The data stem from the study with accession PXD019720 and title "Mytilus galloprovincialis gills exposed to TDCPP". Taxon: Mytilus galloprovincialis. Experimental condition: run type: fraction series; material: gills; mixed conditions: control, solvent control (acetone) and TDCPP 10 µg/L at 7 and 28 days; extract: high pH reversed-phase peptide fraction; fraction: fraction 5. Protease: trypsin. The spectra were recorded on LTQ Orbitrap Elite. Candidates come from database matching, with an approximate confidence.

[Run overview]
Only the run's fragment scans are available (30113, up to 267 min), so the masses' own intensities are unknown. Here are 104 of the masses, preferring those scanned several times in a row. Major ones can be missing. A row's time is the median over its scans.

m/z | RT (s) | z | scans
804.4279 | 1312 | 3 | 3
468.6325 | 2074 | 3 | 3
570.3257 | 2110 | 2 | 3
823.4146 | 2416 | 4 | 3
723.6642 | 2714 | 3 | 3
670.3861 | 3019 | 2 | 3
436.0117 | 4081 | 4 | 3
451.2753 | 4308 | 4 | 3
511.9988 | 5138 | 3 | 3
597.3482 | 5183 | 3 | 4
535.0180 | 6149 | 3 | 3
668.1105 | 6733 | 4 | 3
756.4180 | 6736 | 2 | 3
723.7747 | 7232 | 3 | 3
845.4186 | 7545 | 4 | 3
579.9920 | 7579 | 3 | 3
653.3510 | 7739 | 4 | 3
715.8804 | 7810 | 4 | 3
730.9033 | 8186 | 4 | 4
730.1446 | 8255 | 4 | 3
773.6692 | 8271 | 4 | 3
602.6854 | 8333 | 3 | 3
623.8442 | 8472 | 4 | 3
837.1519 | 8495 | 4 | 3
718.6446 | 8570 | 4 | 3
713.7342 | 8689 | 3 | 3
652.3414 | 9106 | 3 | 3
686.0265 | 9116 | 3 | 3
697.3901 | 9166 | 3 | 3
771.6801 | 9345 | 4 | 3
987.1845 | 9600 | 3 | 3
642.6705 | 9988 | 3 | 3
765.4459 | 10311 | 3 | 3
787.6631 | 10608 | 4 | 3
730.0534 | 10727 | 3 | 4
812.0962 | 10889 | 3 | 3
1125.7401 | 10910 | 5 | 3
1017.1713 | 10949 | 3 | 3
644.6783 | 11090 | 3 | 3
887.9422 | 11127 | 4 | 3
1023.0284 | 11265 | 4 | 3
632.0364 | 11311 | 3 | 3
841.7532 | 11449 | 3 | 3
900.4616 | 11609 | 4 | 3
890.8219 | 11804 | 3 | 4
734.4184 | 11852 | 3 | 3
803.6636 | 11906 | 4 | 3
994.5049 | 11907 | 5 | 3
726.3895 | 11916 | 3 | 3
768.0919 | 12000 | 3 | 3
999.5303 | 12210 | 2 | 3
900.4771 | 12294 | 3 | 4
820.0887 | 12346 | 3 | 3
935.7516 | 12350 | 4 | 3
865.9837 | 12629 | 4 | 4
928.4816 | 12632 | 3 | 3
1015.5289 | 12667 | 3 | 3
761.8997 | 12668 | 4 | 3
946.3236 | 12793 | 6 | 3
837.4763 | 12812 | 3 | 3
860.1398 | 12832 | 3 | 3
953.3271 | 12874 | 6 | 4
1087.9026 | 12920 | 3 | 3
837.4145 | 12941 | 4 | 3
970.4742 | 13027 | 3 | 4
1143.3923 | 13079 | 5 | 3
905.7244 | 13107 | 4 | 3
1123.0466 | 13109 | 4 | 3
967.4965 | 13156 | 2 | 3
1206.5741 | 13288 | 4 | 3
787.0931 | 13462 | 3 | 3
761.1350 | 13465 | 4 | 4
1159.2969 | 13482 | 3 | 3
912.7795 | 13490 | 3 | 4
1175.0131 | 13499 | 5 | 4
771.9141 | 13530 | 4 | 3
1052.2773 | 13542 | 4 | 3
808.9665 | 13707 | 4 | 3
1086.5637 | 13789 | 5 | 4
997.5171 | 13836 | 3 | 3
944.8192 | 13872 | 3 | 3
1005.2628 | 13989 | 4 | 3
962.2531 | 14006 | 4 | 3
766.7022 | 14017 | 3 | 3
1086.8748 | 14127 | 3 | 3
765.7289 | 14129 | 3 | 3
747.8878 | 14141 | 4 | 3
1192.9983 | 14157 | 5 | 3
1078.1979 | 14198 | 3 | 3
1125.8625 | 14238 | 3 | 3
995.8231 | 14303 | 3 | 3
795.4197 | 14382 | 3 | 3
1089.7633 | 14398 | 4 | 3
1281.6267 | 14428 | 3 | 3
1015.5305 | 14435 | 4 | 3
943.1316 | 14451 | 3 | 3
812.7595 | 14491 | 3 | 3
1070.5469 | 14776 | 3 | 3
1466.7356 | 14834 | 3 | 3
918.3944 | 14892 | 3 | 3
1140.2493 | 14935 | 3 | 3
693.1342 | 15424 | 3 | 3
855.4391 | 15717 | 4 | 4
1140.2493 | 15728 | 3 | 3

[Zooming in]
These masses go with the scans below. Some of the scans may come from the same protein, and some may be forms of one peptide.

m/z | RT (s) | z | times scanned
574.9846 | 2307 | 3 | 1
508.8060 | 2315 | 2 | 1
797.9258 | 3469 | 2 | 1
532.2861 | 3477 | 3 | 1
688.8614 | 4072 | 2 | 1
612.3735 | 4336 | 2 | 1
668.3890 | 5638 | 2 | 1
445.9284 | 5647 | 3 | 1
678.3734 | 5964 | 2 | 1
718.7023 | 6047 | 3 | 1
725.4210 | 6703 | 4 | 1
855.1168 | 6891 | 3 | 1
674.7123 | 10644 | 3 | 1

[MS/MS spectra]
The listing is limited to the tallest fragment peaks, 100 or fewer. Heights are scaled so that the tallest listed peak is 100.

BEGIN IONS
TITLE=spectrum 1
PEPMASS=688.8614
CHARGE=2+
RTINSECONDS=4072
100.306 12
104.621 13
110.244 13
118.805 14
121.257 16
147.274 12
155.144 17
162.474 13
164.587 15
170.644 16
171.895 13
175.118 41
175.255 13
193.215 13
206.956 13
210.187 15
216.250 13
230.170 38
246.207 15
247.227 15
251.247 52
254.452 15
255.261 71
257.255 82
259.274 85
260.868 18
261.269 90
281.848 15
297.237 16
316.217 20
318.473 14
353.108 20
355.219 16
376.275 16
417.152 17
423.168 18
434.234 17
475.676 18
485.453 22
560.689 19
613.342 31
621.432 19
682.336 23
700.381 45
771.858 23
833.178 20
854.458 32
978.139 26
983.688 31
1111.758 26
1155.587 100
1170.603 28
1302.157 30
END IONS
Fragment ions: no assignments
Suggested sequence: no reliable match

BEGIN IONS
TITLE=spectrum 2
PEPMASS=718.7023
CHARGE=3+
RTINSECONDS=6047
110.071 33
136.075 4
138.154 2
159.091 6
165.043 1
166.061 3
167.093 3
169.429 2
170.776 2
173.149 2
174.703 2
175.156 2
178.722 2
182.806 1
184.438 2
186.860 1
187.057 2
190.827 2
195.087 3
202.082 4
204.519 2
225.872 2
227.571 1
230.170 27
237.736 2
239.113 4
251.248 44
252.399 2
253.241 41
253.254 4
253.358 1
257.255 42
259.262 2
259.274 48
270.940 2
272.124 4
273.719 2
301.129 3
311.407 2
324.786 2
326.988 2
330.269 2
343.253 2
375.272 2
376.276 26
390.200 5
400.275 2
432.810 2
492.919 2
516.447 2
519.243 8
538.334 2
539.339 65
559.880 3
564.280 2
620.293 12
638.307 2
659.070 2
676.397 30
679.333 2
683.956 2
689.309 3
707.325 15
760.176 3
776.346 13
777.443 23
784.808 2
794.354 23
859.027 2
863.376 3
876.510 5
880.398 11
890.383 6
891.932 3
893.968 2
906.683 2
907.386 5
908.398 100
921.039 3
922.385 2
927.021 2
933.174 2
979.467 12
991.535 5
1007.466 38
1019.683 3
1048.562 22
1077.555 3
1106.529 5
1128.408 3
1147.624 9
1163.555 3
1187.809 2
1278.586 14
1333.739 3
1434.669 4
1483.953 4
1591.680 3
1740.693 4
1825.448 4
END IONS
Fragment ions: 376.276 y1 +K[+229.1629]; 539.339 y2 +Y; 676.397 y3 +H; 777.443 y4 +T; 876.510 y5 +V; 991.535 y6 +D; 1048.562 y7 +G; 1147.624 y8 +V; 390.200 b1 +[+229.1629]-C[+57.0215]; 519.243 b2 +E; 620.293 b3 +T; 707.325 b4 +S; 794.354 b5 +S; 908.398 b6 +N; 1007.466 b7 +V; 1106.529 b8 +V; 1163.555 b9 +G; 1278.586 b10 +D; 689.309 b4-H2O; 776.346 b5-H2O; 890.383 b6-H2O; 880.398 a6; 979.467 a7; 1077.555 parent^2+; 202.082 int SN; 239.113 int TH; 272.124 int VGD; 301.129 int HY; 110.071 immonium H; 136.075 immonium Y; 230.170 whole tag
Suggested sequence: [+229.1629]-C[+57.0215]ETSSNVVGDVTHYK[+229.1629] (prob. 0.99)
Protein: Uncharacterized protein (MGAL_10B061575, A0A8B6EA84)

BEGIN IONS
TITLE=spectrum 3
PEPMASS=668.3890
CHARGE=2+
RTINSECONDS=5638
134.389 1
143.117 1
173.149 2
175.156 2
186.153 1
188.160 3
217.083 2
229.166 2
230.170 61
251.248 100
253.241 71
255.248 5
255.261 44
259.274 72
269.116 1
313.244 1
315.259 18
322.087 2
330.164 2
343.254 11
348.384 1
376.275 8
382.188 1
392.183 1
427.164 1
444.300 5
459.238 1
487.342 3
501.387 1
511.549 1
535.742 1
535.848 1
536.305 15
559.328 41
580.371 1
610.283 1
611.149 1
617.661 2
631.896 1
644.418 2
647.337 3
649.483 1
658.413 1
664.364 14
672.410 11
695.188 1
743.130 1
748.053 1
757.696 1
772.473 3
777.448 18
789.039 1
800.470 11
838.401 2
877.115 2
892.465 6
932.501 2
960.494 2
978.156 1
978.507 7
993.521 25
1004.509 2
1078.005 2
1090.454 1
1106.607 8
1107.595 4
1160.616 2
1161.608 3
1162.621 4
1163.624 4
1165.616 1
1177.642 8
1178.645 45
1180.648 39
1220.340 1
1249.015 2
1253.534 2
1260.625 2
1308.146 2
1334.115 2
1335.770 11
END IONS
Fragment ions: 376.275 y1 +K[+229.1629]; 536.305 y2 +C[+57.0215]; 664.364 y3 +Q; 777.448 y4 +I; 993.521 y6 +TD; 343.254 b1 +[+229.1629]-I; 444.300 b2 +T; 559.328 b3 +D; 672.410 b4 +I; 800.470 b5 +Q; 960.494 b6 +C[+57.0215]; 647.337 y3-NH3; 315.259 a1; 644.418 a4; 772.473 a5; 932.501 a6; 1335.770 parent; 330.164 int TDI; 230.170 whole tag
Suggested sequence: [+229.1629]-ITDIQC[+57.0215]K[+229.1629] (prob. 0.99)
Protein: Uncharacterized protein (MGAL_10B061575, A0A8B6EA84)

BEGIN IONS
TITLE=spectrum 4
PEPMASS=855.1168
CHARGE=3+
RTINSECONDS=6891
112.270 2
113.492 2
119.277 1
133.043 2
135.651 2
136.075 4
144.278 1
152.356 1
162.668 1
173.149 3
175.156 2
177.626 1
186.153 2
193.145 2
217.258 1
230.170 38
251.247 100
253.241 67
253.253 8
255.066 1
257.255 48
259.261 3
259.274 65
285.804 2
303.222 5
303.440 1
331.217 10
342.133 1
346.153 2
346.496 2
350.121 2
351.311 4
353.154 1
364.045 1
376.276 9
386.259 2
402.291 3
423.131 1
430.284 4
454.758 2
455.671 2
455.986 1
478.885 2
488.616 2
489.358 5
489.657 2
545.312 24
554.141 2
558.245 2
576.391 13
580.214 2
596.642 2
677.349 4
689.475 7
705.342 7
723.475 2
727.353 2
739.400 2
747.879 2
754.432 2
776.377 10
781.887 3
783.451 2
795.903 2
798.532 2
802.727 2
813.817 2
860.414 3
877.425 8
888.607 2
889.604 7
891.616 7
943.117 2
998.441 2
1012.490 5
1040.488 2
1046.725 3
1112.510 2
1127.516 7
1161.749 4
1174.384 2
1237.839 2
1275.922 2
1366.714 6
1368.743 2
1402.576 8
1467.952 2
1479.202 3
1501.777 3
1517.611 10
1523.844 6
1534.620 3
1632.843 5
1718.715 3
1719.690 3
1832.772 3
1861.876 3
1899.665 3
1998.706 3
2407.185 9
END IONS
Fragment ions: 376.276 y1 +K[+229.1629]; 489.358 y2 +I; 576.391 y3 +S; 689.475 y4 +L; 1046.725 y5 +K[+229.1629]; 1161.749 y6 +D; 1523.844 y9 +SC[+57.0215]D; 331.217 b1 +[+229.1629]-T; 430.284 b2 +V; 545.312 b3 +D; 705.342 b4 +C[+57.0215]; 776.377 b5 +A; 877.425 b6 +T; 1040.488 b7 +Y; 1127.516 b8 +S; 1402.576 b10 +C[+57.0215]D; 1517.611 b11 +D; 303.222 a1; 402.291 a2; 677.349 a4; 1012.490 a7; 133.043 immonium C(cam); 136.075 immonium Y; 230.170 whole tag
Suggested sequence: [+229.1629]-TVDC[+57.0215]ATYSC[+57.0215]DDK[+229.1629]LSIK[+229.1629] (prob. 0.99)
Protein: Uncharacterized protein (MGAL_10B061575, A0A8B6EA84)

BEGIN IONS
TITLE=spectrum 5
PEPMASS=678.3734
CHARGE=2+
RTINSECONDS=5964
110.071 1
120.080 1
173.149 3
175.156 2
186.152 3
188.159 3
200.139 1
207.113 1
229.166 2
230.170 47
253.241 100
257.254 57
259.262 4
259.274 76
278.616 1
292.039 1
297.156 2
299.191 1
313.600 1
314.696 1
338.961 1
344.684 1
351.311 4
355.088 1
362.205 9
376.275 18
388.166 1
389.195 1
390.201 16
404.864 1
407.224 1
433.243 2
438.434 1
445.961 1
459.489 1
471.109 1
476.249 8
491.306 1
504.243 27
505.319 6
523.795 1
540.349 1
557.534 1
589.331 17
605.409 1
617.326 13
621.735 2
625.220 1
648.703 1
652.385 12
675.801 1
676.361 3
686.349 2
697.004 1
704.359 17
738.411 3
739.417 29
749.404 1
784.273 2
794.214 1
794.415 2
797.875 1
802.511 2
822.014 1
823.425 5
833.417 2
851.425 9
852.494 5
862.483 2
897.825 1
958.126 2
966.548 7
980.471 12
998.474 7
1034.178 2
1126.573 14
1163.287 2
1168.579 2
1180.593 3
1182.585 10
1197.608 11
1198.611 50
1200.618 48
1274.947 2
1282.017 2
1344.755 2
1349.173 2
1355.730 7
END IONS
Fragment ions: 376.275 y1 +K[+229.1629]; 505.319 y2 +E; 652.385 y3 +F; 739.417 y4 +S; 852.494 y5 +I; 966.548 y6 +N; 390.201 b1 +[+229.1629]-C[+57.0215]; 504.243 b2 +N; 617.326 b3 +I; 704.359 b4 +S; 851.425 b5 +F; 980.471 b6 +E; 686.349 b4-H2O; 833.417 b5-H2O; 362.205 a1; 476.249 a2; 589.331 a3; 676.361 a4; 1355.730 parent; 120.080 immonium F; 230.170 whole tag
Suggested sequence: [+229.1629]-C[+57.0215]NISFEK[+229.1629] (prob. 0.99)
Protein: Uncharacterized protein (MGAL_10B061575, A0A8B6EA84)

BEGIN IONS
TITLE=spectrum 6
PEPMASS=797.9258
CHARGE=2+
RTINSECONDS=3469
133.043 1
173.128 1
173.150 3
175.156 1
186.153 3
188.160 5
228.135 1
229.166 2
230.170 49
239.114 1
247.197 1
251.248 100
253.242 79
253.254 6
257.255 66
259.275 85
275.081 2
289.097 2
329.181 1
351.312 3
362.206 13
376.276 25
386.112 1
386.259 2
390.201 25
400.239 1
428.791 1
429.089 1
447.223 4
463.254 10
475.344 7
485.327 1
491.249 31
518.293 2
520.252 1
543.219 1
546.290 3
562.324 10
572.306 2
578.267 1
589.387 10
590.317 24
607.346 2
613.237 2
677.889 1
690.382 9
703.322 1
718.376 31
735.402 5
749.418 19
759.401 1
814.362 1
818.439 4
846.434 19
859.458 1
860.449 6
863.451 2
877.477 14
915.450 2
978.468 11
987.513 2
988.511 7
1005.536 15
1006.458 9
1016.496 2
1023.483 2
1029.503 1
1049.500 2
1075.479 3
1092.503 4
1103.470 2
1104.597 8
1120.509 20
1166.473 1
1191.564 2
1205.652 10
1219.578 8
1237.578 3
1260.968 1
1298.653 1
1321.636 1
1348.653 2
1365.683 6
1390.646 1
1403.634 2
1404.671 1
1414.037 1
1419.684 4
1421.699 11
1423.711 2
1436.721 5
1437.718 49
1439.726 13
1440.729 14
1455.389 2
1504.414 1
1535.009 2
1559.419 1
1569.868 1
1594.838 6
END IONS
Fragment ions: 376.276 y1 +K[+229.1629]; 475.344 y2 +V; 589.387 y3 +N; 749.418 y4 +C[+57.0215]; 877.477 y5 +Q; 1005.536 y6 +Q; 1104.597 y7 +V; 1205.652 y8 +T; 390.201 b1 +[+229.1629]-C[+57.0215]; 491.249 b2 +T; 590.317 b3 +V; 718.376 b4 +Q; 846.434 b5 +Q; 1006.458 b6 +C[+57.0215]; 1120.509 b7 +N; 1219.578 b8 +V; 860.449 y5-NH3; 988.511 y6-NH3; 572.306 b3-H2O; 362.206 a1; 463.254 a2; 562.324 a3; 690.382 a4; 818.439 a5; 978.468 a6; 1594.838 parent; 329.181 int TVQ; 133.043 immonium C(cam); 230.170 whole tag
Suggested sequence: [+229.1629]-C[+57.0215]TVQQC[+57.0215]NVK[+229.1629] (prob. 0.99)
Protein: Uncharacterized protein (MGAL_10B061575, A0A8B6EA84)

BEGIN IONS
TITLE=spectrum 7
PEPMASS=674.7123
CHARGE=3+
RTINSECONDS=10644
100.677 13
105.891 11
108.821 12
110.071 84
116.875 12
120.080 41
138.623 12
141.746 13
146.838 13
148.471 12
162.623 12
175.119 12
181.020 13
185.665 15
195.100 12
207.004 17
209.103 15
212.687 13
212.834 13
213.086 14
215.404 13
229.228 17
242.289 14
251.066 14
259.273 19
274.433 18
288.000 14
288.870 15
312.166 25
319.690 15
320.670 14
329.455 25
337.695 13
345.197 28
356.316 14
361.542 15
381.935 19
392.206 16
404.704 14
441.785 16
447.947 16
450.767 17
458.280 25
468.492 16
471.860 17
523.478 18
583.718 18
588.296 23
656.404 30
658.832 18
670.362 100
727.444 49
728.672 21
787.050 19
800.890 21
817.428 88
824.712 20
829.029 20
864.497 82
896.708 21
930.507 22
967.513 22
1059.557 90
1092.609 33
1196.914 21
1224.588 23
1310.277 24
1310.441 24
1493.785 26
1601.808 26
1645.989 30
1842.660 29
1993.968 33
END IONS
Fragment ions: 175.119 y1 +R; 656.404 y6; 727.444 y7 +A; 864.497 y8 +H; 1092.609 y10 +EV; 345.197 b1 +[+229.1629]-D; 458.280 b2 +L; 670.362 b4 +PD; 817.428 b5 +F; 930.507 b6 +I; 1059.557 b7 +E; 312.166 y3-NH3; 209.103 int HA; 213.086 int PD; 110.071 immonium H; 120.080 immonium F
Suggested sequence: [+229.1629]-DLPDFIEVHAITLPGR (prob. 0.99)
Protein: S-acyl fatty acid synthase thioesterase, medium chain (MGAL_10B001343, A0A8B6EKM9)

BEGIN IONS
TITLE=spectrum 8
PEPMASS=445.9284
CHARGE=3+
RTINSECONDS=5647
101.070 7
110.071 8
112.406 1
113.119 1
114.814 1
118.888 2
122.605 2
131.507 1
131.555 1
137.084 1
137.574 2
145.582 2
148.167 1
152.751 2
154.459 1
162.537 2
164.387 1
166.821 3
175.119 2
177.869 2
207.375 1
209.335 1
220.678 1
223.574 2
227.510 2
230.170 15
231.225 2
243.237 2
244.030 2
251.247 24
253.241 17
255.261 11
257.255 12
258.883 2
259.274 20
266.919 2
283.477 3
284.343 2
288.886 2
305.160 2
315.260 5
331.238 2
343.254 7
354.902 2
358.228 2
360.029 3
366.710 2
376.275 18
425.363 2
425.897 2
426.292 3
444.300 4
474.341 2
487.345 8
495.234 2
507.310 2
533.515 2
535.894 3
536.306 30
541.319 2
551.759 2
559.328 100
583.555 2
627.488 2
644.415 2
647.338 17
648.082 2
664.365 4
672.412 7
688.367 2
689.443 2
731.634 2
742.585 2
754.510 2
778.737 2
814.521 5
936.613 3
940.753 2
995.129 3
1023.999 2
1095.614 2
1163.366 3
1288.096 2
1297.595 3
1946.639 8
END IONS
Same neutral mass as scan 3, at another charge and at about the same time. Shared peaks include that scan's b1, b2, b3, b4, y1, y2 and y3.
Fragment ions: 376.275 y1 +K[+229.1629]; 536.306 y2 +C[+57.0215]; 664.365 y3 +Q; 343.254 b1 +[+229.1629]-I; 444.300 b2 +T; 559.328 b3 +D; 672.412 b4 +I; 647.338 y3-NH3; 426.292 b2-H2O; 541.319 b3-H2O; 315.260 a1; 644.415 a4; 101.070 immonium Q; 230.170 whole tag
Suggested sequence: [+229.1629]-ITDIQC[+57.0215]K[+229.1629] (prob. 0.99)
Protein: Uncharacterized protein (MGAL_10B061575, A0A8B6EA84)

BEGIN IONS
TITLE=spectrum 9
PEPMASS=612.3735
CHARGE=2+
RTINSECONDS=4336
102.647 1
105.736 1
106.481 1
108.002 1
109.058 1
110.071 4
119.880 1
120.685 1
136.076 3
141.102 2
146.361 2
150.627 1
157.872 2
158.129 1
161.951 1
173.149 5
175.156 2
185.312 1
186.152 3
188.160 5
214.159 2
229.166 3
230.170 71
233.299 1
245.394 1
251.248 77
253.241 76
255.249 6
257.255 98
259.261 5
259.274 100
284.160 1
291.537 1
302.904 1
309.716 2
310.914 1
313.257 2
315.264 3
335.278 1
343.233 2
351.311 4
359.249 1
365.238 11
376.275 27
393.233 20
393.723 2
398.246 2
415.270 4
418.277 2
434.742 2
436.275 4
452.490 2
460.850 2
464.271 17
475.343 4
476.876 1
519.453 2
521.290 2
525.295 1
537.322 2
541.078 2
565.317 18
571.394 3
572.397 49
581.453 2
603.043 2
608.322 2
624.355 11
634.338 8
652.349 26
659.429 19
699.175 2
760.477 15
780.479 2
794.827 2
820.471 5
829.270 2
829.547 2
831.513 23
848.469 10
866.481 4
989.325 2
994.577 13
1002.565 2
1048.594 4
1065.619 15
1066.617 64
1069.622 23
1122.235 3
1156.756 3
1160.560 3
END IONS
Fragment ions: 376.275 y1 +K[+229.1629]; 475.343 y2 +V; 572.397 y3 +P; 659.429 y4 +S; 760.477 y5 +T; 831.513 y6 +A; 393.233 b1 +[+229.1629]-Y; 464.271 b2 +A; 565.317 b3 +T; 652.349 b4 +S; 848.469 b6 +PV; 359.249 y1-NH3; 634.338 b4-H2O; 365.238 a1; 436.275 a2; 537.322 a3; 624.355 a4; 820.471 a6; 284.160 int SPV; 136.076 immonium Y; 230.170 whole tag
Suggested sequence: [+229.1629]-YATSPVK[+229.1629] (prob. 0.99)
Protein: Protein transport protein Sec31A (MGAL_10B003759, A0A8B6DRZ8)

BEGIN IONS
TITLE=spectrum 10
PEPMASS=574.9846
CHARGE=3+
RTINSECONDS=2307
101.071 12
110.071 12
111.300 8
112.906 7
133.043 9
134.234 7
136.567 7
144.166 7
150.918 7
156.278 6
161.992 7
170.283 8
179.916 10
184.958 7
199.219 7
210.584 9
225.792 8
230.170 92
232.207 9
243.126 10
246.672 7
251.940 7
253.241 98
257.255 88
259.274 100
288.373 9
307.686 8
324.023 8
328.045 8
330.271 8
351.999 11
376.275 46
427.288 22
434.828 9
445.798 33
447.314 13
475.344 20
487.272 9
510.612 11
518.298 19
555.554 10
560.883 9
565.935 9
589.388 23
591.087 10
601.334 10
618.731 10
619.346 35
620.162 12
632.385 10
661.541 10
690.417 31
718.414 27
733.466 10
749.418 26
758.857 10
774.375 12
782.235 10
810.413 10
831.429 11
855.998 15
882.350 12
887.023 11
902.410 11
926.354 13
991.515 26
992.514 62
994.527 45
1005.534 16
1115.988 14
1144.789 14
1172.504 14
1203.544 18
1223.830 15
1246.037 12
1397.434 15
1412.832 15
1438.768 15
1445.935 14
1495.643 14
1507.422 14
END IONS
Compared with scan 6, this peptide measures about 128.09 Da heavier. The peaks in common include scan 6's y1, y2, y3, y4 and y6. Moved by the same mass: scan 6's b1 to 518.298 (b2 here), b2 to 619.346 (b3 here), b3 to 718.414 (b4 here).
Fragment ions: 376.275 y1 +K[+229.1629]; 475.344 y2 +V; 589.388 y3 +N; 749.418 y4 +C[+57.0215]; 1005.534 y6 +QQ; 518.298 b2 +K[+229.1629]C[+57.0215]; 619.346 b3 +T; 718.414 b4 +V; 601.334 b3-H2O; 330.271 a1; 690.417 a4; 101.071 immonium Q; 133.043 immonium C(cam); 230.170 whole tag
Suggested sequence: K[+229.1629]C[+57.0215]TVQQC[+57.0215]NVK[+229.1629] (prob. 0.95)
Protein: Uncharacterized protein (MGAL_10B061575, A0A8B6EA84)

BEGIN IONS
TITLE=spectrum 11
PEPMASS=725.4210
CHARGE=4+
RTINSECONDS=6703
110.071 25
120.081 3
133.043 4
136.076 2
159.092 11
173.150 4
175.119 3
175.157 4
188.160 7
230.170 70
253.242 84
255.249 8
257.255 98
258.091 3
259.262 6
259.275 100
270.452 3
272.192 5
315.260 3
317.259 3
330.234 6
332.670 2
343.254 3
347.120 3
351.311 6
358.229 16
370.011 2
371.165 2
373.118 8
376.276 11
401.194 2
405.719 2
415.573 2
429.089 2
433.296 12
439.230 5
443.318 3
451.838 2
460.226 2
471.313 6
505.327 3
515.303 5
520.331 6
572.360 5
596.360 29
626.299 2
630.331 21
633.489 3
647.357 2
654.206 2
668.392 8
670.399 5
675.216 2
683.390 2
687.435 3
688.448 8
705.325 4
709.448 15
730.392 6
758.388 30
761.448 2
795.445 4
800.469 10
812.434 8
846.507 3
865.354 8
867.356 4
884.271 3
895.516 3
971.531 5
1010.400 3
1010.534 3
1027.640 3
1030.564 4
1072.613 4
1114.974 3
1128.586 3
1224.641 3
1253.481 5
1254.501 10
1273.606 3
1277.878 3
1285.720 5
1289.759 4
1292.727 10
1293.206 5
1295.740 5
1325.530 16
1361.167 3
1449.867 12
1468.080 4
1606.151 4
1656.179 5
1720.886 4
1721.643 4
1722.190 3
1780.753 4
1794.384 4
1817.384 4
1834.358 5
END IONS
Fragment ions: 376.276 y1 +K[+229.1629]; 433.296 y2 +G; 520.331 y3 +S; 683.390 y4 +Y; 812.434 y5 +E; 358.229 b1 +[+229.1629]-Q; 471.313 b2 +I; 572.360 b3 +T; 800.469 b5 +ID; 1030.564 b7 +TE; 330.234 a1; 443.318 a2; 136.076 immonium Y; 230.170 whole tag
Suggested sequence: [+229.1629]-QITIDTEGGLK[+229.1629]K[+229.1629]DEYSGK[+229.1629] (prob. 0.90)
Protein: Vitellogenin domain-containing protein (MGAL_10B068583, A0A8B6DJL7)
Apparently also in the isolation window: [+229.1629]-DDGTSC[+57.0215]WSDAHIYGK[+229.1629] (3+, m/z 724.01): 460.226 b2; 596.360 y3; 705.325 b5; 709.448 y4; 846.507 y5; 865.354 b6

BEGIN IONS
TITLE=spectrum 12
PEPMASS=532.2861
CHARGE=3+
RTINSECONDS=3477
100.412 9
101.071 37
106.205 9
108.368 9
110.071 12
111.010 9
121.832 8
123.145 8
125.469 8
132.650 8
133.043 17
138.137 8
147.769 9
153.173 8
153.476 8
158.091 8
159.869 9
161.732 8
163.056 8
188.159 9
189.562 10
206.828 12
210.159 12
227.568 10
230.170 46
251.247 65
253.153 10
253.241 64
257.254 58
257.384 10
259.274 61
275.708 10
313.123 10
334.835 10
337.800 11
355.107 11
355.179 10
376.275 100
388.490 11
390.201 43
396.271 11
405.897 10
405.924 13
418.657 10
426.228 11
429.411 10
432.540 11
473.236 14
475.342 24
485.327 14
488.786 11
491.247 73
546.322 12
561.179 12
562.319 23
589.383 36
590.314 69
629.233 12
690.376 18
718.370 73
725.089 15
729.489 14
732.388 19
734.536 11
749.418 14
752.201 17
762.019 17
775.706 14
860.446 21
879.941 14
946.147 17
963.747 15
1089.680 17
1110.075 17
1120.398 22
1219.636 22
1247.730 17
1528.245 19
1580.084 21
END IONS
Same neutral mass as scan 6, at another charge and at about the same time. The peaks in common include that scan's b1, b2, b3, b4, y1, y2, y3 and y4.
Fragment ions: 376.275 y1 +K[+229.1629]; 475.342 y2 +V; 589.383 y3 +N; 749.418 y4 +C[+57.0215]; 390.201 b1 +[+229.1629]-C[+57.0215]; 491.247 b2 +T; 590.314 b3 +V; 718.370 b4 +Q; 732.388 y4-NH3; 860.446 y5-NH3; 473.236 b2-H2O; 562.319 a3; 690.376 a4; 101.071 immonium Q; 133.043 immonium C(cam); 230.170 whole tag
Suggested sequence: [+229.1629]-C[+57.0215]TVQQC[+57.0215]NVK[+229.1629] (prob. 0.99)
Protein: Uncharacterized protein (MGAL_10B061575, A0A8B6EA84)

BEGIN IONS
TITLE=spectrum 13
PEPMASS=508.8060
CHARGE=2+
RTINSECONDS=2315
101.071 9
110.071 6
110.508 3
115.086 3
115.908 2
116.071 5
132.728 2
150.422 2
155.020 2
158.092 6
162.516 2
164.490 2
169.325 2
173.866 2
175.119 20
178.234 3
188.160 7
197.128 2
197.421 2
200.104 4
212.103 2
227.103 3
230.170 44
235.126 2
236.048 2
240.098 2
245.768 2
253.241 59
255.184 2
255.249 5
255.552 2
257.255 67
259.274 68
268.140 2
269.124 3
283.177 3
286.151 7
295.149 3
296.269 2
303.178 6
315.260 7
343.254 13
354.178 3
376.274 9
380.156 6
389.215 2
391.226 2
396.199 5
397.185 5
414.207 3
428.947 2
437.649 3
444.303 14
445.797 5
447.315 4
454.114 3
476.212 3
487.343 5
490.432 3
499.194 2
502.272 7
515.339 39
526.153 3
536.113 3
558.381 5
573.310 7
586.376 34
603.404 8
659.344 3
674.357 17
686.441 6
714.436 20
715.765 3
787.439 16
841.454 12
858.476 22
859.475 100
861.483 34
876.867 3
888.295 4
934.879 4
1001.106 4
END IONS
Fragment ions: 175.119 y1 +R; 303.178 y2 +Q; 502.272 y4 +AQ; 573.310 y5 +A; 674.357 y6 +T; 343.254 b1 +[+229.1629]-L; 444.303 b2 +T; 515.339 b3 +A; 586.376 b4 +A; 714.436 b5 +Q; 158.092 y1-NH3; 286.151 y2-NH3; 414.207 y3-NH3; 315.260 a1; 487.343 a3; 558.381 a4; 686.441 a5; 101.071 immonium Q; 230.170 whole tag
Suggested sequence: [+229.1629]-LTAAQQR (prob. 0.99)
Protein: Signal recognition particle subunit SRP72 (MGAL_10B050414, A0A8B6EM73)

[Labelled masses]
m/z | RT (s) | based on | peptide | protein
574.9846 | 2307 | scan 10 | K[+229.1629]C[+57.0215]TVQQC[+57.0215]NVK[+229.1629] | Uncharacterized protein (A0A8B6EA84)
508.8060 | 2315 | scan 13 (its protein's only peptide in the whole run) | [+229.1629]-LTAAQQR | Signal recognition particle subunit SRP72 (A0A8B6EM73) (rests on one peptide)
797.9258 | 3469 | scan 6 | [+229.1629]-C[+57.0215]TVQQC[+57.0215]NVK[+229.1629] | Uncharacterized protein (A0A8B6EA84)
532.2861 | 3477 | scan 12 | [+229.1629]-C[+57.0215]TVQQC[+57.0215]NVK[+229.1629] | Uncharacterized protein (A0A8B6EA84)
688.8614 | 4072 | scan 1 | unknown | -
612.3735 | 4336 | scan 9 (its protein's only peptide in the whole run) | [+229.1629]-YATSPVK[+229.1629] | Protein transport protein Sec31A (A0A8B6DRZ8) (rests on one peptide)
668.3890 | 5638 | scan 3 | [+229.1629]-ITDIQC[+57.0215]K[+229.1629] | Uncharacterized protein (A0A8B6EA84)
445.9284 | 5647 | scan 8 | [+229.1629]-ITDIQC[+57.0215]K[+229.1629] | Uncharacterized protein (A0A8B6EA84)
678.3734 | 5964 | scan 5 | [+229.1629]-C[+57.0215]NISFEK[+229.1629] | Uncharacterized protein (A0A8B6EA84)
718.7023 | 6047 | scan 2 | [+229.1629]-C[+57.0215]ETSSNVVGDVTHYK[+229.1629] | Uncharacterized protein (A0A8B6EA84)
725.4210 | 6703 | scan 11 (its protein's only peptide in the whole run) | [+229.1629]-QITIDTEGGLK[+229.1629]K[+229.1629]DEYSGK[+229.1629] | Vitellogenin domain-containing protein (A0A8B6DJL7) (rests on one peptide)
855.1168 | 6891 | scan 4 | [+229.1629]-TVDC[+57.0215]ATYSC[+57.0215]DDK[+229.1629]LSIK[+229.1629] | Uncharacterized protein (A0A8B6EA84)
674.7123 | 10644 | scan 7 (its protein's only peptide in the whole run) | [+229.1629]-DLPDFIEVHAITLPGR | S-acyl fatty acid synthase thioesterase, medium chain (A0A8B6EKM9) (rests on one peptide)

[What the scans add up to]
- Scans 2, 3, 4, 5, 6, 8, 10 and 12: 6 peptides of Uncharacterized protein (MGAL_10B061575, A0A8B6EA84). These scans cover residues 48-70, 93-107, 242-251 and 296-302 of its 314 residues.